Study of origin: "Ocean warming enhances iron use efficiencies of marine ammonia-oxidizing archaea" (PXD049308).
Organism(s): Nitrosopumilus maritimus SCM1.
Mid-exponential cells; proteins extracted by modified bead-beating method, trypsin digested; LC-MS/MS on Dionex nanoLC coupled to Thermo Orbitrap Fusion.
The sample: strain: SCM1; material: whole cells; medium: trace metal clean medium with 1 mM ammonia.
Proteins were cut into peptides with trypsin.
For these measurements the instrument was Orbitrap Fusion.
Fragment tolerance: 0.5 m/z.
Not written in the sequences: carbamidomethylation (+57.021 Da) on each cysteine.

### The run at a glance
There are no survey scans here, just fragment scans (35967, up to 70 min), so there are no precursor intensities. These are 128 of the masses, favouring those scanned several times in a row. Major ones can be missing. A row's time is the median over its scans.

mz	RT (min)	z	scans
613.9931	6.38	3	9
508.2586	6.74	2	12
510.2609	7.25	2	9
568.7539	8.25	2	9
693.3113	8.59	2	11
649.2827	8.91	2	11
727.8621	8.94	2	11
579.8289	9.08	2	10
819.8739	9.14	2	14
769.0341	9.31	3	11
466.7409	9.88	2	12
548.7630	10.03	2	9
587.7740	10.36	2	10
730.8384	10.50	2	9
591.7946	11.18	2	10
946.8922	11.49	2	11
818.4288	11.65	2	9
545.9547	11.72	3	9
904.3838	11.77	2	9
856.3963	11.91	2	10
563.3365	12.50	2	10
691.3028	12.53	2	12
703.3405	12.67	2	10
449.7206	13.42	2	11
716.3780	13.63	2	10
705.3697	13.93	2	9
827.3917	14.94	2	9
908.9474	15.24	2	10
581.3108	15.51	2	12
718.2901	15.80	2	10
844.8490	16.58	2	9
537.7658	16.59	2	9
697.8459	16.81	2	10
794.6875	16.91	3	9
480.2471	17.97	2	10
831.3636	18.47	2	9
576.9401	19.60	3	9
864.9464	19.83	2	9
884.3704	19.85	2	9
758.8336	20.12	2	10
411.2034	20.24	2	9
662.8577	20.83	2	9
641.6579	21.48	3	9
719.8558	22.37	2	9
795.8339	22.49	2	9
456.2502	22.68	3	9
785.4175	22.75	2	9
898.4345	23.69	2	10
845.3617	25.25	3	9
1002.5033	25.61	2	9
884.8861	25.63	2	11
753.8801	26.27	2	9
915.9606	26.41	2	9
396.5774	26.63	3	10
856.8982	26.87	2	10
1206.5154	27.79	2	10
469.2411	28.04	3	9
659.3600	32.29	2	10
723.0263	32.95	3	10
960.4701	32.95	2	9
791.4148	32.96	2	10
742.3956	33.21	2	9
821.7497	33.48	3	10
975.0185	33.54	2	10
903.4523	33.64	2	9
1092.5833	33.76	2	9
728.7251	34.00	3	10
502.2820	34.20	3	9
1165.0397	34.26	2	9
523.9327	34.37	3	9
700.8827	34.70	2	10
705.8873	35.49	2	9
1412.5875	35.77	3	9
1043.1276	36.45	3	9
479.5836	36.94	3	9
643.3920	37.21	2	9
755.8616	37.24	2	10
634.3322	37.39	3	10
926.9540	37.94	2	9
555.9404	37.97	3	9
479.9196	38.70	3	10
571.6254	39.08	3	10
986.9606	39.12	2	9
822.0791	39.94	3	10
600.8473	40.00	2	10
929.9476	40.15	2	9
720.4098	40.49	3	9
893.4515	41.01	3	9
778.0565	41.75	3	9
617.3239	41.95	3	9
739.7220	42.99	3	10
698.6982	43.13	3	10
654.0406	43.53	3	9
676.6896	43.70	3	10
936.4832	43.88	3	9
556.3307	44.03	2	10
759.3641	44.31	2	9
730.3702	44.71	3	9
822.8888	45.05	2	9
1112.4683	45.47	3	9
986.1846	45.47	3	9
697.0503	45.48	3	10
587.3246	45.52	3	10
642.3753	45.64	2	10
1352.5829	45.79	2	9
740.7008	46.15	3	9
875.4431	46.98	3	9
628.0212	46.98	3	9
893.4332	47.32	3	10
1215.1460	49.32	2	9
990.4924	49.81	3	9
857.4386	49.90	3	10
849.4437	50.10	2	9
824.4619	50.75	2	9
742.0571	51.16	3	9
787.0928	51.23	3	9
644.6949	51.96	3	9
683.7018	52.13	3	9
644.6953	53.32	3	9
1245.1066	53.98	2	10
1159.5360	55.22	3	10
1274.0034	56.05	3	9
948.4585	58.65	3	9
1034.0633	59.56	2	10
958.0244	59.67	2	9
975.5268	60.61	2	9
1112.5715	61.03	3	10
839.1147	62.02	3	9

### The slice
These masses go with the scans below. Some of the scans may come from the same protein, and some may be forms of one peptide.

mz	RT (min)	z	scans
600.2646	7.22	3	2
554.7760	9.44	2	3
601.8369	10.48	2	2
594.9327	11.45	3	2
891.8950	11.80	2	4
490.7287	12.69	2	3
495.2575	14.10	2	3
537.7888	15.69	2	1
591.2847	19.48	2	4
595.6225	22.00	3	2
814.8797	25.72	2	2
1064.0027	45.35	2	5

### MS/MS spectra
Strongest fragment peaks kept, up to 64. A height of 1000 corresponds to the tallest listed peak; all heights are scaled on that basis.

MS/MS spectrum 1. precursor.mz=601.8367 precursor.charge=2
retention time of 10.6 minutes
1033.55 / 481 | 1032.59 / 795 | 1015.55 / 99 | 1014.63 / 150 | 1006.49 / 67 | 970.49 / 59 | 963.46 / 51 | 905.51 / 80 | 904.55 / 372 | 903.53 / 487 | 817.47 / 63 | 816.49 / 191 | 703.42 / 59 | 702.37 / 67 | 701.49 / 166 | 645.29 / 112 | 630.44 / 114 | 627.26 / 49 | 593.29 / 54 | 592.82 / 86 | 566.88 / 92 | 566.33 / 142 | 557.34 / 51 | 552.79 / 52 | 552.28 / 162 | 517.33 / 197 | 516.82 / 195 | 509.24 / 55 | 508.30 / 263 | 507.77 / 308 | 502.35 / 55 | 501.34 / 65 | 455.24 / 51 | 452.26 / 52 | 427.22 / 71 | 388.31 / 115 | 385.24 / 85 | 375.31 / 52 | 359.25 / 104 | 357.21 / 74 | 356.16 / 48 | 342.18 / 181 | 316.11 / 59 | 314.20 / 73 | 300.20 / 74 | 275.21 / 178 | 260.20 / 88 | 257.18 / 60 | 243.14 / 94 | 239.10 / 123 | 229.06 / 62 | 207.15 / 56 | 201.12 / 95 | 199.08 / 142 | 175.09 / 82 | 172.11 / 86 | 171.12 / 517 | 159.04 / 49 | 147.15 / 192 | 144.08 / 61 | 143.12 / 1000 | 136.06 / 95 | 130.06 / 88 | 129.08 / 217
ID: AVESDAELLKK (prob. 0.99)
Peak identities: {"129.08": "y1-H2O", "143.12": "a2", "147.15": "y1", "171.12": "b2", "257.18": "y2-H2O", "275.21": "y2", "300.20": "b3", "359.25": "a4", "388.31": "y3", "452.26": "y8²⁺", "501.34": "y4", "507.77": "y9-H2O²⁺", "516.82": "y9²⁺", "557.34": "y10-H2O²⁺", "566.33": "y10²⁺", "592.82": "p-H2O²⁺", "630.44": "y5", "701.49": "y6", "816.49": "y7", "817.47": "y7 M+1", "903.53": "y8", "1014.63": "y9-H2O", "1032.59": "y9", "1033.55": "y9 M+1"}

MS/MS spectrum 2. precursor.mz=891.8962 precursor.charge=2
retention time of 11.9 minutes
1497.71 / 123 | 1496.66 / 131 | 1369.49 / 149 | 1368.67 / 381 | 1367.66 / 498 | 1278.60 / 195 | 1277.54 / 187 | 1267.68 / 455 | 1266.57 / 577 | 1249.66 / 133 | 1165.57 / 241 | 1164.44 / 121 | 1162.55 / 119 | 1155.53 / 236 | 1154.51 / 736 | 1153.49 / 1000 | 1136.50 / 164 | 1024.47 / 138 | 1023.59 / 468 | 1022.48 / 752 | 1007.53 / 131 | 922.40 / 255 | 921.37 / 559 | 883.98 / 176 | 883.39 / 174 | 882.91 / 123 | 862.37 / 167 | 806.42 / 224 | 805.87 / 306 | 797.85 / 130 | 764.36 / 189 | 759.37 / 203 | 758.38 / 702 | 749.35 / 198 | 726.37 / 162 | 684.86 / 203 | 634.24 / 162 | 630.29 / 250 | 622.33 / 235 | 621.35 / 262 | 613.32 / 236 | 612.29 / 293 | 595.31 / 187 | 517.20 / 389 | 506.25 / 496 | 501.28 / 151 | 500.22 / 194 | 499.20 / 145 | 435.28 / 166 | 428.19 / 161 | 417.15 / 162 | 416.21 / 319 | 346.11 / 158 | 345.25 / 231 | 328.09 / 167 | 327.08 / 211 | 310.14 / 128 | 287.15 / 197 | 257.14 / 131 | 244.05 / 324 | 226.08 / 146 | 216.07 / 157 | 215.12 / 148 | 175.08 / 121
ID: ATNETLMTYHDACQK (prob. 0.99)
Peak identities: {"257.14": "y2-H2O", "287.15": "b3", "416.21": "b4", "435.28": "y3", "499.20": "b5-H2O", "500.22": "b5-NH3", "506.25": "y4", "517.20": "b5", "612.29": "b6-H2O", "621.35": "y5", "630.29": "b6", "758.38": "y6", "759.37": "y6 M+1", "805.87": "y13²⁺", "862.37": "b8", "882.91": "p-H2O²⁺", "921.37": "y7", "922.40": "y7 M+1", "1007.53": "b9-H2O", "1022.48": "y8", "1023.59": "y8 M+1", "1136.50": "y9-NH3", "1153.49": "y9", "1154.51": "y9 M+1", "1162.55": "b10", "1266.57": "y10", "1267.68": "y10 M+1", "1277.54": "b11", "1367.66": "y11", "1368.67": "y11 M+1", "1496.66": "y12", "1497.71": "y12 M+1"}

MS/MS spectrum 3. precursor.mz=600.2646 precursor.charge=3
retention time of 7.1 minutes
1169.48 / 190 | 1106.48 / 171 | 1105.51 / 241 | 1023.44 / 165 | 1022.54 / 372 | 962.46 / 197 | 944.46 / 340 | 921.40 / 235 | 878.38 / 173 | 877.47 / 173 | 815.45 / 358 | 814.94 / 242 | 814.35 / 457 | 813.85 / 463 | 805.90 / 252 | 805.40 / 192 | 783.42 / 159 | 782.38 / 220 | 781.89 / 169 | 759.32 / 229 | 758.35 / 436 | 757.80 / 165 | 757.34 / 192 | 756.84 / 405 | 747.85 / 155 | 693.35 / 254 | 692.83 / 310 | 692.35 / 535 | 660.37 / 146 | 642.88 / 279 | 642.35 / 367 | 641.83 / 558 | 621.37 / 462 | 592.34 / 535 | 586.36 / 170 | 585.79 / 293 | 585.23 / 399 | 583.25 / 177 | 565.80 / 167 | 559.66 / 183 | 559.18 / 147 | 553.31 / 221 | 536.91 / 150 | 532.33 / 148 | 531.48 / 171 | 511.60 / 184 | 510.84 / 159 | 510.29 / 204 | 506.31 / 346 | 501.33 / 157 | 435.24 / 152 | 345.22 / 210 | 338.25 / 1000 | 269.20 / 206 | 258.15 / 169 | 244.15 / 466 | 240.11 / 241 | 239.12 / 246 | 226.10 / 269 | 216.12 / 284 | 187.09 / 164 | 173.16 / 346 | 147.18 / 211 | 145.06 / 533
Against scan 2, this peptide measures about 15.99 Da heavier. The peaks in common include that scan's y3, y4, y5, y6, y7 and y8. Shifted by that mass, divided by the ion's charge: that scan's b8 to 878.38, y9 to 1169.48, y13²⁺ to 813.85.
ID: ATNETLM[+15.9949]TYHDACQK (prob. 0.99)
Peak identities: {"145.06": "a2", "147.18": "y1", "173.16": "b2", "269.20": "b3-H2O", "435.24": "y3", "506.31": "y4", "585.23": "y9²⁺", "621.37": "y5", "641.83": "y10²⁺", "692.35": "y11²⁺", "747.85": "y12-H2O²⁺", "756.84": "y12²⁺", "758.35": "y6", "759.32": "y6 M+1", "813.85": "y13²⁺", "878.38": "b8", "921.40": "y7", "1022.54": "y8", "1023.44": "y8 M+1", "1169.48": "y9"}

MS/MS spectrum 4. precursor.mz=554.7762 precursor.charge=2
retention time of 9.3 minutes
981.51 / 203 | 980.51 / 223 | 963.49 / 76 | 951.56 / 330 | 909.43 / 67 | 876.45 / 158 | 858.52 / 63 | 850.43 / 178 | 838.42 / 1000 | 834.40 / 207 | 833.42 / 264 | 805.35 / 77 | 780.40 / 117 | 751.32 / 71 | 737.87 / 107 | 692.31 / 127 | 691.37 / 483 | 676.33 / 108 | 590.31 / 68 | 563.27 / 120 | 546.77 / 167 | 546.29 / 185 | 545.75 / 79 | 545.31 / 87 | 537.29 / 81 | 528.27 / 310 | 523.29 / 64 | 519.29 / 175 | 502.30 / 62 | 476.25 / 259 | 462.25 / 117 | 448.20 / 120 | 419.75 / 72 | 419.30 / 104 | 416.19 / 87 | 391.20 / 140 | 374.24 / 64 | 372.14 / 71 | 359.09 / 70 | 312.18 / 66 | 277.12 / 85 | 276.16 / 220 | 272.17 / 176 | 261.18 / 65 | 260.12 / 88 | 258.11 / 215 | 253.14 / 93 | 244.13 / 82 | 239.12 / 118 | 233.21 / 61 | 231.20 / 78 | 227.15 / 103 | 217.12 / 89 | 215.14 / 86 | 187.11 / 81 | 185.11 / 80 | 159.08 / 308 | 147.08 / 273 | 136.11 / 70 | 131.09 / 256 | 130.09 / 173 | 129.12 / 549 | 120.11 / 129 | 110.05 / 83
ID: KFNEQWEK (prob. 0.99)
Peak identities: {"120.11": "F immonium", "129.12": "y1-H2O", "147.08": "y1", "159.08": "W immonium", "258.11": "b2-H2O or y2-H2O", "276.16": "y2 or b2", "372.14": "b3-H2O", "462.25": "y3", "502.30": "b4-NH3", "519.29": "b4", "545.75": "p-H2O²⁺", "590.31": "y4", "805.35": "a6", "833.42": "y6 or b6", "963.49": "y7-NH3", "980.51": "y7"}

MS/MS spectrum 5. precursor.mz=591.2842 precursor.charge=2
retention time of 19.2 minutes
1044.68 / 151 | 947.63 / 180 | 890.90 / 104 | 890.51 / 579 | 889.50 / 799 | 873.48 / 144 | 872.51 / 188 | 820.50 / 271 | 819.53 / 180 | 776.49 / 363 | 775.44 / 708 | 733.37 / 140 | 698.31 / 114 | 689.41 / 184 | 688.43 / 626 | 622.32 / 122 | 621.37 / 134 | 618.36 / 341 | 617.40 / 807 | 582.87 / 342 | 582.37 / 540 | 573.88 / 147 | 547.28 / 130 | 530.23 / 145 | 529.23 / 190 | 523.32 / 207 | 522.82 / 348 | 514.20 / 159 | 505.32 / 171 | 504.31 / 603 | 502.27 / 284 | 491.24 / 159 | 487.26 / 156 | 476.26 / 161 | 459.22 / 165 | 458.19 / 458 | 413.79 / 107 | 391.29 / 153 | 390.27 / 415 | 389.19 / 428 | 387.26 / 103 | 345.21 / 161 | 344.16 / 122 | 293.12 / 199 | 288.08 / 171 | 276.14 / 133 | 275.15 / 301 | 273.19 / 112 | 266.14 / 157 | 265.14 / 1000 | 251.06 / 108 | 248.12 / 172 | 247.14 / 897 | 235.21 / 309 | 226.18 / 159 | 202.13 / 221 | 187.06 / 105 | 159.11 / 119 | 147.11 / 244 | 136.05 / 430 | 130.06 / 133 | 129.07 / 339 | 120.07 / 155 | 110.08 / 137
ID: EYNSALNGWK (prob. 0.99)
Peak identities: {"129.07": "y1-H2O", "136.05": "Y immonium", "147.11": "y1", "159.11": "W immonium", "265.14": "a2", "275.15": "b2-H2O", "293.12": "b2", "389.19": "b3-H2O", "476.26": "b4-H2O", "487.26": "y4-NH3", "504.31": "y4", "505.32": "y4 M+1", "547.28": "b5-H2O", "582.37": "p-H2O²⁺", "617.40": "y5", "618.36": "y5 M+1", "688.43": "y6", "689.41": "y6 M+1", "775.44": "y7", "776.49": "y7 M+1", "872.51": "y8-NH3", "889.50": "y8", "890.51": "y8 M+1"}

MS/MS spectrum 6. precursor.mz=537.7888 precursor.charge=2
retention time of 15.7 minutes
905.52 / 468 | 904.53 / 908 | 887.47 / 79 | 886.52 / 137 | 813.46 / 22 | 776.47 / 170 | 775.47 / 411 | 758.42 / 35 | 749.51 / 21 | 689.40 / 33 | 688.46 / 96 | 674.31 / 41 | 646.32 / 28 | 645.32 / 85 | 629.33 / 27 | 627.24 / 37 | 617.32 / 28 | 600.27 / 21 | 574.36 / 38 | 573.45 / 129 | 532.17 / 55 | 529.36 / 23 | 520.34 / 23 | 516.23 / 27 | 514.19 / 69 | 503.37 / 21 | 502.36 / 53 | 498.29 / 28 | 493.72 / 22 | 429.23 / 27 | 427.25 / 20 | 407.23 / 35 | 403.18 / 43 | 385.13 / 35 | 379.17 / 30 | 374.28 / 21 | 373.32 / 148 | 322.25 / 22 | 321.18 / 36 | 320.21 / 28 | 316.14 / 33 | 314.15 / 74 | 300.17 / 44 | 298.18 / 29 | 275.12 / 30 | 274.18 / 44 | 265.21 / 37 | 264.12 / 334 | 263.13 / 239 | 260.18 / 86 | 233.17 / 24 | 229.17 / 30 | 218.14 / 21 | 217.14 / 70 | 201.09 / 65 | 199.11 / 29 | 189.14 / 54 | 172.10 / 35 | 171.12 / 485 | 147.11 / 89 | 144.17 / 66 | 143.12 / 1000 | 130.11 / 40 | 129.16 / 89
Against scan 1, this peptide measures about 128.10 Da lighter. The peaks in common include that scan's b2, b3 and y1. Moved by the same mass: scan 1's y3 to 260.18 (y2 here), y4 to 373.32 (y3 here), y6 to 573.45 (y5 here), y7 to 688.46 (y6 here), y8 to 775.47 (y7 here).
ID: AVESDAELLK (prob. 0.99)
Peak identities: {"129.16": "y1-H2O", "143.12": "a2", "147.11": "y1", "171.12": "b2", "260.18": "y2", "300.17": "b3", "373.32": "y3", "374.28": "y3 M+1", "573.45": "y5", "574.36": "y5 M+1", "674.31": "a7", "688.46": "y6", "689.40": "y6 M+1", "758.42": "y7-NH3", "775.47": "y7", "776.47": "y7 M+1", "886.52": "y8-H2O", "904.53": "y8", "905.52": "y8 M+1"}

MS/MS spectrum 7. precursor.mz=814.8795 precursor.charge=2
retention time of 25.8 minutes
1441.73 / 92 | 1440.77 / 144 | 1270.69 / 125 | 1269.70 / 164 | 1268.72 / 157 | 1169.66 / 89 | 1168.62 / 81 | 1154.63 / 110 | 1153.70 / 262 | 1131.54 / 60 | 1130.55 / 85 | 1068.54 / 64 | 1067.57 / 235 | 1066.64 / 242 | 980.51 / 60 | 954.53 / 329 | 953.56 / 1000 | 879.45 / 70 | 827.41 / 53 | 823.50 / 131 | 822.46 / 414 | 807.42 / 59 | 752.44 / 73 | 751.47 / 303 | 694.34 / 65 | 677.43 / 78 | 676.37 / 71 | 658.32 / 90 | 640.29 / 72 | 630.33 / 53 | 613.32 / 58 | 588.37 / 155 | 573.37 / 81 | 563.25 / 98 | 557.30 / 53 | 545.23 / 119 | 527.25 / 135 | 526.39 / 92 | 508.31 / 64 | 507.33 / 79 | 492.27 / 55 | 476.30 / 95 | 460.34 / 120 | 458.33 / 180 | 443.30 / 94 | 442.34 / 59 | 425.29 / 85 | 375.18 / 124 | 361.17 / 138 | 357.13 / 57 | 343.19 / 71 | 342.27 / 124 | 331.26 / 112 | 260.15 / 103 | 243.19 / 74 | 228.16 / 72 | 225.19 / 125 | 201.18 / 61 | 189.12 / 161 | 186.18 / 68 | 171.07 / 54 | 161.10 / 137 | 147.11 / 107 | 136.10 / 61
ID: TSGDDSIMAYQEAIK (prob. 0.99)
Peak identities: {"136.10": "Y immonium", "147.11": "y1", "161.10": "a2", "171.07": "b2-H2O", "189.12": "b2", "228.16": "b3-H2O", "243.19": "y2-NH3", "260.15": "y2", "331.26": "y3", "361.17": "b4", "442.34": "y4-H2O", "443.30": "y4-NH3", "458.33": "b5-H2O", "460.34": "y4", "476.30": "b5", "545.23": "b6-H2O", "563.25": "b6", "588.37": "y5", "658.32": "b7-H2O", "676.37": "b7", "751.47": "y6", "752.44": "y6 M+1", "807.42": "b8", "822.46": "y7", "823.50": "y7 M+1", "953.56": "y8", "954.53": "y8 M+1", "1066.64": "y9", "1153.70": "y10", "1154.63": "y10 M+1", "1169.66": "b11", "1268.72": "y11", "1440.77": "y13", "1441.73": "y13 M+1"}

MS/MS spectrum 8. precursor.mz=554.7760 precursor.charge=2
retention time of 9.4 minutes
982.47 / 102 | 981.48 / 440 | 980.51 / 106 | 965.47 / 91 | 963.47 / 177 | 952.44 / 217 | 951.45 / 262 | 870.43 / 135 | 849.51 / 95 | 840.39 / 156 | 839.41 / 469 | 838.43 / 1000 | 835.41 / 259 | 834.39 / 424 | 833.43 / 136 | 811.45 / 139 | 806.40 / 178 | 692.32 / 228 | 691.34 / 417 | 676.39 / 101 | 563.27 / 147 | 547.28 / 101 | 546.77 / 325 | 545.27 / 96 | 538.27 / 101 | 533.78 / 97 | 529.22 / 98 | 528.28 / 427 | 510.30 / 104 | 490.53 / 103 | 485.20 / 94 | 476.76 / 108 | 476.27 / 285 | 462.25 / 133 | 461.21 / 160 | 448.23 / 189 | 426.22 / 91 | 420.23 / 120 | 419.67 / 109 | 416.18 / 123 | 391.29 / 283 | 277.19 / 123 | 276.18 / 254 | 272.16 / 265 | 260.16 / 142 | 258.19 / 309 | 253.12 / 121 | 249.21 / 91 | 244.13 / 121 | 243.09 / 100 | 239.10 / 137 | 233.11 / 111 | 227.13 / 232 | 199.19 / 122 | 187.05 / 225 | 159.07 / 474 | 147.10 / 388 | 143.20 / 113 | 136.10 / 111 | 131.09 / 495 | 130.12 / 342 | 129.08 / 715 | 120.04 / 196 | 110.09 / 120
ID: KFNEQWEK (prob. 0.99)
Peak identities: {"120.04": "F immonium", "129.08": "y1-H2O", "147.10": "y1", "159.07": "W immonium", "258.19": "b2-H2O", "276.18": "y2 or b2", "833.43": "y6 or b6", "963.47": "y7-NH3", "980.51": "y7"}

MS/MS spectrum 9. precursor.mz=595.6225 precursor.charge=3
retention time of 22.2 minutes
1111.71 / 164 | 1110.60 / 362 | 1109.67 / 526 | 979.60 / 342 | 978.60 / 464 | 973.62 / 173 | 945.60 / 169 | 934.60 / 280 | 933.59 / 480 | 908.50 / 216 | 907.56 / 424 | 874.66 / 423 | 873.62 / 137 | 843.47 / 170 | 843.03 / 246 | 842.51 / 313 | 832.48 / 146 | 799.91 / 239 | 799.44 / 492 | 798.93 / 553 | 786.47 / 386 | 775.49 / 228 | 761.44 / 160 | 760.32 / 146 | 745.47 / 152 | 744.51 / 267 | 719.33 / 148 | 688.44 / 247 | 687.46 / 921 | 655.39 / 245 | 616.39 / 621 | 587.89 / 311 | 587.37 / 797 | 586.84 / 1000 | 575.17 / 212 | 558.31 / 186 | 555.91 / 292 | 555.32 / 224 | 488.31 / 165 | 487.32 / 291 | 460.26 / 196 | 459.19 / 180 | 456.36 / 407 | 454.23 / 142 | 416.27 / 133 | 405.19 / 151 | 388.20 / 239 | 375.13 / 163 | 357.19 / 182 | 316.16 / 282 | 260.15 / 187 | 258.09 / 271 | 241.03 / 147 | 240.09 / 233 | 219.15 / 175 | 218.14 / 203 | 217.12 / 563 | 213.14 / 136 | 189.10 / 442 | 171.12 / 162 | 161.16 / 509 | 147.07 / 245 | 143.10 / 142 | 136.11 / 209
Compared with scan 7, this peptide measures about 156.10 Da heavier. Recurring here: scan 7's b2. Moved by the same mass: scan 7's y2 to 416.27 (y3 here), y3 to 487.32 (y4 here), y4 to 616.39 (y5 here), y5 to 744.51 (y6 here), y6 to 907.56 (y7 here).
ID: TSGDDSIMAYQEAIKR (prob. 0.99)
Peak identities: {"136.11": "Y immonium", "161.16": "a2", "171.12": "b2-H2O", "189.10": "b2", "416.27": "y3", "487.32": "y4", "555.32": "y9²⁺", "616.39": "y5", "655.39": "y11²⁺", "744.51": "y6", "745.47": "y6 M+1", "761.44": "y13-H2O²⁺", "798.93": "y14²⁺", "842.51": "y15²⁺", "907.56": "y7", "908.50": "y7 M+1", "978.60": "y8", "979.60": "y8 M+1", "1109.67": "y9", "1110.60": "y9 M+1"}

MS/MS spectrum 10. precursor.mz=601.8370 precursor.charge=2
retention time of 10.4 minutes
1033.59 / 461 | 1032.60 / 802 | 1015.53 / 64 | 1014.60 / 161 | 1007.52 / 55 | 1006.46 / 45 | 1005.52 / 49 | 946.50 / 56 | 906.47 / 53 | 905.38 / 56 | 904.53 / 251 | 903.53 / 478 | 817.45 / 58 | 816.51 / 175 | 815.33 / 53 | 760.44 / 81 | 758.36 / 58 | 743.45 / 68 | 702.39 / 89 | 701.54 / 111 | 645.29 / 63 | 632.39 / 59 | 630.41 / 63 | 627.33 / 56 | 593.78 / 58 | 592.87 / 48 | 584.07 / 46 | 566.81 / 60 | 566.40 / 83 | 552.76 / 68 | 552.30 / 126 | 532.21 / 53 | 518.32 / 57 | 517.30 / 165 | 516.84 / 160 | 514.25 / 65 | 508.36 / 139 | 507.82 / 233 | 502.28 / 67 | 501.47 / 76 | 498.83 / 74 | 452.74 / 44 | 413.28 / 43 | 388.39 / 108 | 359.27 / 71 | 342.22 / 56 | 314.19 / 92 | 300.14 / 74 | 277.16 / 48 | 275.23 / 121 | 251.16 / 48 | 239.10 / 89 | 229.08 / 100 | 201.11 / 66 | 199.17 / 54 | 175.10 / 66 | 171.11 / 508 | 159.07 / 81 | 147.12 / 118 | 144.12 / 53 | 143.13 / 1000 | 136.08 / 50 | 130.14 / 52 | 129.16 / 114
Same precursor as scan 1 and at about the same time. Recurring here: that scan's y4, y5, y6, y7, y8, y9, y9²⁺ and y10²⁺.
ID: AVESDAELLKK (prob. 0.99)
Peak identities: {"129.16": "y1-H2O", "143.13": "a2", "147.12": "y1", "171.11": "b2", "275.23": "y2", "300.14": "b3", "359.27": "a4", "388.39": "y3", "501.47": "y4", "502.28": "b5", "507.82": "y9-H2O²⁺", "516.84": "y9²⁺", "566.40": "y10²⁺", "592.87": "p-H2O²⁺", "630.41": "y5", "701.54": "y6", "815.33": "b8", "816.51": "y7", "817.45": "y7 M+1", "903.53": "y8", "904.53": "y8 M+1", "1014.60": "y9-H2O", "1032.60": "y9", "1033.59": "y9 M+1"}

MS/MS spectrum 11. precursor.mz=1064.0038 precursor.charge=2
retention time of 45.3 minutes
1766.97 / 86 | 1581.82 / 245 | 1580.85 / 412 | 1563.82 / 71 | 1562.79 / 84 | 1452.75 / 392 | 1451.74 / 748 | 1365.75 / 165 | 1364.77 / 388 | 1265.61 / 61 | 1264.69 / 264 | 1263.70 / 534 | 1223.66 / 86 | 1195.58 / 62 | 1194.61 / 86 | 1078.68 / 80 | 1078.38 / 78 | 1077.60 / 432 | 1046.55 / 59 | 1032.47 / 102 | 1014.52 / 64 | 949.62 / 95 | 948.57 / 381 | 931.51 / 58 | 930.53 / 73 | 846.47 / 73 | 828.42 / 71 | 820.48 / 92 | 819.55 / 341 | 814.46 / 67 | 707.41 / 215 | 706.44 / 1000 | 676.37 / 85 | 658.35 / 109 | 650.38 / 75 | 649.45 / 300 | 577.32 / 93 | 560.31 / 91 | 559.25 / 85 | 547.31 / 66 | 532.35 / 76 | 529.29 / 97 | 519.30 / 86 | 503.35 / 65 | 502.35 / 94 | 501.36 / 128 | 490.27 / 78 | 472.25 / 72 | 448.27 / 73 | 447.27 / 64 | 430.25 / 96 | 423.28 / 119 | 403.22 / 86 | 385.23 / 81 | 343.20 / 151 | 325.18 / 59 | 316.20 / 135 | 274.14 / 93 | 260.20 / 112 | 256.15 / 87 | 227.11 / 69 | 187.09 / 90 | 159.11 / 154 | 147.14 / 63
ID: VSSSWESTWEEIGPEYIK (prob. 0.99)
Peak identities: {"147.14": "y1", "159.11": "W immonium", "187.09": "b2", "256.15": "b3-H2O", "260.20": "y2", "274.14": "b3", "343.20": "b4-H2O", "423.28": "y3", "519.30": "a5", "529.29": "b5-H2O", "547.31": "b5", "649.45": "y5", "650.38": "y5 M+1", "658.35": "b6-H2O", "676.37": "b6", "706.44": "y6", "707.41": "y6 M+1", "819.55": "y7", "820.48": "y7 M+1", "846.47": "b8-H2O", "930.53": "y8-H2O", "948.57": "y8", "949.62": "y8 M+1", "1014.52": "y17²⁺", "1032.47": "b9-H2O", "1077.60": "y9", "1263.70": "y10", "1264.69": "y10 M+1", "1364.77": "y11", "1365.75": "y11 M+1", "1451.74": "y12", "1452.75": "y12 M+1", "1562.79": "y13-H2O", "1580.85": "y13", "1581.82": "y13 M+1", "1766.97": "y14"}

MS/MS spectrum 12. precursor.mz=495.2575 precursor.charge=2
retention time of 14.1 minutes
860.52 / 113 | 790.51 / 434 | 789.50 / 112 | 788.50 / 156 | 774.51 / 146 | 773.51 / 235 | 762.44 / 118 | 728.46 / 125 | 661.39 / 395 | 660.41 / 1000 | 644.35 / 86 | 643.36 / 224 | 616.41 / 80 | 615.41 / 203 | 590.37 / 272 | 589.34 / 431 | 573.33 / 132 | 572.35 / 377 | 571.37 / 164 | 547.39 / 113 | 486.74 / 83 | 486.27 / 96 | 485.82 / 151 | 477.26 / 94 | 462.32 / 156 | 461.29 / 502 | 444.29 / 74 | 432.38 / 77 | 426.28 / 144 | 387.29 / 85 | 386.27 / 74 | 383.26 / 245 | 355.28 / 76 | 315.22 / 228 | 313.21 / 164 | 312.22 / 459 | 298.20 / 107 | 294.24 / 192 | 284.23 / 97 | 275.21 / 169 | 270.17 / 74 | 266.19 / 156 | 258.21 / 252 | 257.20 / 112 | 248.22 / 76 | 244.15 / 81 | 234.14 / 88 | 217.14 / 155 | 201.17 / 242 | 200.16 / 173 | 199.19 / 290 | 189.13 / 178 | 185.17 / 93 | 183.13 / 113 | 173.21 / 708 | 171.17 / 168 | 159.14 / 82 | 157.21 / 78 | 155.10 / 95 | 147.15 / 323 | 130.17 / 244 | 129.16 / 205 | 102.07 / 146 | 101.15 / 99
ID: ESLAQWQK (prob. 0.99)
Peak identities: {"102.07": "a1", "129.16": "y1-H2O", "130.17": "y1-NH3", "147.15": "y1", "159.14": "W immonium", "189.13": "a2", "199.19": "b2-H2O", "217.14": "b2", "257.20": "y2-H2O", "258.21": "y2-NH3", "275.21": "y2", "312.22": "b3-H2O", "383.26": "b4-H2O", "387.29": "y6²⁺", "444.29": "y3-NH3", "461.29": "y3", "462.32": "y3 M+1", "486.27": "p-H2O²⁺", "572.35": "y4-NH3", "573.33": "y4-NH3 M+1", "589.34": "y4", "643.36": "y5-NH3", "644.35": "y5-NH3 M+1", "660.41": "y5", "661.39": "y5 M+1", "773.51": "y6", "774.51": "y6 M+1", "860.52": "y7"}

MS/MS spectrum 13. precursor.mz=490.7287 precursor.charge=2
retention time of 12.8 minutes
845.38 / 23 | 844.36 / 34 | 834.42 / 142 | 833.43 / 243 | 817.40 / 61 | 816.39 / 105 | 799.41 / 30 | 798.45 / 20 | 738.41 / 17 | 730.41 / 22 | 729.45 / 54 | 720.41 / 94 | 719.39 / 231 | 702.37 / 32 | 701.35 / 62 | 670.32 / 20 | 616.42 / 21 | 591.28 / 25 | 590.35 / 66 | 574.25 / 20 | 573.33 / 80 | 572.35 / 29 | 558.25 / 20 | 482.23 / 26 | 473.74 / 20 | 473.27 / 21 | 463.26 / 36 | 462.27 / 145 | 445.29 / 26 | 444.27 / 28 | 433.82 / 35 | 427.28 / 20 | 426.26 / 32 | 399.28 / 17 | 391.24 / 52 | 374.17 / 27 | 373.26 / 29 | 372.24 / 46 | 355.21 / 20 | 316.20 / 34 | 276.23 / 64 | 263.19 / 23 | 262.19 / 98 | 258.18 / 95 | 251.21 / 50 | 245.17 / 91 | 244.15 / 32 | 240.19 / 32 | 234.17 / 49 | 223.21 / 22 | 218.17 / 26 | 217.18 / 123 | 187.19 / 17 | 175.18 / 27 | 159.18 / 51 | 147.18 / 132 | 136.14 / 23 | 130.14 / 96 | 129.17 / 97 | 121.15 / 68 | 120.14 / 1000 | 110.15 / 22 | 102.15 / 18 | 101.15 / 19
Relative to scan 4, this peptide measures about 128.10 Da lighter. Recurring here: scan 4's y1, y3 and y4. Moved by the same mass: that scan's b4 to 391.24 (b3 here).
ID: FNEQWEK (prob. 0.99)
Peak identities: {"129.17": "y1-H2O", "147.18": "y1", "159.18": "W immonium", "234.17": "a2", "244.15": "b2-H2O", "245.17": "b2-NH3", "258.18": "y2-H2O", "262.19": "b2", "276.23": "y2", "391.24": "b3", "444.27": "y3-H2O", "462.27": "y3", "463.26": "y3 M+1", "572.35": "y4-H2O", "573.33": "y4-NH3", "574.25": "y4-NH3 M+1", "590.35": "y4", "591.28": "y4 M+1", "701.35": "y5-H2O", "719.39": "y5", "720.41": "y5 M+1", "816.39": "b6-H2O or y6-NH3", "833.43": "y6", "834.42": "b6"}

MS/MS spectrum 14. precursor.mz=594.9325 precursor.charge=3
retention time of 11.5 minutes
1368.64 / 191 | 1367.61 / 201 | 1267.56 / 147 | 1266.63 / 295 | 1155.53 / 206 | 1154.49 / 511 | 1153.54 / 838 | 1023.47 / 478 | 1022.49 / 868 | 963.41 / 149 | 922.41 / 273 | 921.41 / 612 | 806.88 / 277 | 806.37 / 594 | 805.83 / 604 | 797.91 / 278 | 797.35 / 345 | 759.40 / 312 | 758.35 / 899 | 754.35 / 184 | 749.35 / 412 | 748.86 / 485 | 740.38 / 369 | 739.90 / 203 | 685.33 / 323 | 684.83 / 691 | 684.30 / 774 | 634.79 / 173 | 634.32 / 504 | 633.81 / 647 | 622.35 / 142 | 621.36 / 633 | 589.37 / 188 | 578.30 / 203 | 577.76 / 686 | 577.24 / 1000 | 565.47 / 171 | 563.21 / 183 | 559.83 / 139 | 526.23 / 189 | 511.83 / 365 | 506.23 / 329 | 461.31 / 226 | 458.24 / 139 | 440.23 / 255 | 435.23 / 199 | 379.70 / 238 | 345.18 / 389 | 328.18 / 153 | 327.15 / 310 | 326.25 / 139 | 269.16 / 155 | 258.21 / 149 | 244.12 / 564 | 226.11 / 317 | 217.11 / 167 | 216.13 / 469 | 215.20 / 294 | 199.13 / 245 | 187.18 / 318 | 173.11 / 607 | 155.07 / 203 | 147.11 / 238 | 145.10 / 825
The same neutral mass as scan 2, in a different charge state and at about the same time. The peaks in common include scan 2's y5, y6, y7, y8, y9, y10, y11 and y13²⁺.
ID: ATNETLMTYHDACQK (prob. 0.99)
Peak identities: {"145.10": "a2", "147.11": "y1", "155.07": "b2-H2O", "173.11": "b2", "258.21": "y2-NH3", "269.16": "b3-H2O", "379.70": "y6²⁺", "435.23": "y3", "461.31": "y7²⁺", "506.23": "y4", "511.83": "y8²⁺", "577.24": "y9²⁺", "621.36": "y5", "622.35": "y5 M+1", "633.81": "y10²⁺", "684.30": "y11²⁺", "739.90": "y12-H2O²⁺", "748.86": "y12²⁺", "758.35": "y6", "759.40": "y6 M+1", "805.83": "y13²⁺", "921.41": "y7", "922.41": "y7 M+1", "1022.49": "y8", "1023.47": "y8 M+1", "1153.54": "y9", "1154.49": "y9 M+1", "1266.63": "y10", "1267.56": "y10 M+1", "1367.61": "y11", "1368.64": "y11 M+1"}

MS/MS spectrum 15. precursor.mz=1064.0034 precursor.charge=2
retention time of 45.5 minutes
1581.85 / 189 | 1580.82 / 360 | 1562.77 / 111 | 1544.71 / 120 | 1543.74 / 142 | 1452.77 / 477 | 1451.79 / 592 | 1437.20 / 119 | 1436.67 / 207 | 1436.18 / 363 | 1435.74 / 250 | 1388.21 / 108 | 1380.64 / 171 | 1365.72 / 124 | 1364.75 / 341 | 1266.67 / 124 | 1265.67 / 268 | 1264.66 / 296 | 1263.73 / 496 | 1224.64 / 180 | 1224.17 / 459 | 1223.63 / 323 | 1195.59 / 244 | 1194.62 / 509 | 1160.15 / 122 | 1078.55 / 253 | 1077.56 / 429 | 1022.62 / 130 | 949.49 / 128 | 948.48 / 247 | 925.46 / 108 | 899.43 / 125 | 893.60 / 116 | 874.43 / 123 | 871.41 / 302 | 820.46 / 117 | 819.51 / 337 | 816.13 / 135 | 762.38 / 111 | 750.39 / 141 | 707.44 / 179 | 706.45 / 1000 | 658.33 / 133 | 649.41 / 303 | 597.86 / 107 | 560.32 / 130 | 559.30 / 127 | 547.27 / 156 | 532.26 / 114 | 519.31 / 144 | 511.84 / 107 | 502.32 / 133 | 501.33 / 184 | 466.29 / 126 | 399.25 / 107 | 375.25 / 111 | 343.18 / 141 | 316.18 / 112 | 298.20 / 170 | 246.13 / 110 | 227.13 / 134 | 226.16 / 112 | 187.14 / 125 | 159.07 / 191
Same precursor as scan 11 and at about the same time. The peaks in common include scan 11's y6, y7, y8, y9, y10, y11, y12 and y13.
ID: VSSSWESTWEEIGPEYIK (prob. 0.99)
Peak identities: {"159.07": "W immonium", "187.14": "b2", "246.13": "a3", "343.18": "b4-H2O", "519.31": "a5", "547.27": "b5", "649.41": "y5", "658.33": "b6-H2O", "706.45": "y6", "707.44": "y6 M+1", "819.51": "y7", "820.46": "y7 M+1", "948.48": "y8", "949.49": "y8 M+1", "1077.56": "y9", "1078.55": "y9 M+1", "1263.73": "y10", "1264.66": "y10 M+1", "1364.75": "y11", "1365.72": "y11 M+1", "1451.79": "y12", "1452.77": "y12 M+1", "1562.77": "y13-H2O", "1580.82": "y13", "1581.85": "y13 M+1"}

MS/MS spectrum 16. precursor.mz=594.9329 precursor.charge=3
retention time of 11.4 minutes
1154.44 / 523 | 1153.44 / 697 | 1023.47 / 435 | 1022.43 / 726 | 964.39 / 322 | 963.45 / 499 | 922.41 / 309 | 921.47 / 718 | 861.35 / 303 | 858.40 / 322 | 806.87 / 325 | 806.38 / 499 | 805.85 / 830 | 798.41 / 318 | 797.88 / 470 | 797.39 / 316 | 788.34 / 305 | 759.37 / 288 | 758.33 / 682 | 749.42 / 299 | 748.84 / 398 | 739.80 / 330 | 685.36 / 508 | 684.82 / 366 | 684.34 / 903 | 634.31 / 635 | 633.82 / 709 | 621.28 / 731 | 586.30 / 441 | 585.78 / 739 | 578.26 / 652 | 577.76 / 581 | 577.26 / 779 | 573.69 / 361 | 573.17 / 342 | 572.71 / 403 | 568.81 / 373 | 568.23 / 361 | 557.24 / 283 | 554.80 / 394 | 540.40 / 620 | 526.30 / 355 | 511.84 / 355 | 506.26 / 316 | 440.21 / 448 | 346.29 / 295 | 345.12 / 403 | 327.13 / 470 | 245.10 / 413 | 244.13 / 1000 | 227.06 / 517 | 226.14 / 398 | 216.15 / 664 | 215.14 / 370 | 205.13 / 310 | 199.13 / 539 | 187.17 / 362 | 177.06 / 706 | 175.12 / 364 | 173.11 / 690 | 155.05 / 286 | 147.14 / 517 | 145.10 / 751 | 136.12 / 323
The same neutral mass as scan 2, in a different charge state. The peaks in common include that scan's y4, y5, y6, y7, y8, y9 and y13²⁺.
ID: ATNETLMTYHDACQK (prob. 0.99)
Peak identities: {"136.12": "Y immonium", "145.10": "a2", "147.14": "y1", "155.05": "b2-H2O", "173.11": "b2", "506.26": "y4", "511.84": "y8²⁺", "577.26": "y9²⁺", "621.28": "y5", "633.82": "y10²⁺", "684.34": "y11²⁺", "748.84": "y12²⁺", "758.33": "y6", "759.37": "y6 M+1", "805.85": "y13²⁺", "921.47": "y7", "922.41": "y7 M+1", "1022.43": "y8", "1023.47": "y8 M+1", "1153.44": "y9", "1154.44": "y9 M+1"}

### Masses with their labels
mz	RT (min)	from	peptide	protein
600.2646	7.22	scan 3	ATNETLM[+15.9949]TYHDACQK	Uncharacterized protein (A9A608)
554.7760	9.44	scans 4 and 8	KFNEQWEK	Uncharacterized protein (A9A608)
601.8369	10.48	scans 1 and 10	AVESDAELLKK	Uncharacterized protein (A9A608)
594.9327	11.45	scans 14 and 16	ATNETLMTYHDACQK	Uncharacterized protein (A9A608)
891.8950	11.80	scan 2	ATNETLMTYHDACQK	Uncharacterized protein (A9A608)
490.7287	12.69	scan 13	FNEQWEK	Uncharacterized protein (A9A608)
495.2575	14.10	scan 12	ESLAQWQK	Uncharacterized protein (A9A608)
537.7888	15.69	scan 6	AVESDAELLK	Uncharacterized protein (A9A608)
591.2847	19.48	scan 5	EYNSALNGWK	Uncharacterized protein (A9A608)
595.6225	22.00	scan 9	TSGDDSIMAYQEAIKR	Uncharacterized protein (A9A608)
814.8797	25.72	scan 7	TSGDDSIMAYQEAIK	Uncharacterized protein (A9A608)
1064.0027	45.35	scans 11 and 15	VSSSWESTWEEIGPEYIK	Uncharacterized protein (A9A608)

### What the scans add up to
- Scans 1, 2, 3, 4, 5, 6, 7, 8, 9, 10, 11, 12, 13, 14, 15 and 16: 10 peptides of Uncharacterized protein (Nmar_1590, A9A608). These scans cover residues 47-108, 128-135 and 139-154 of its 164 residues.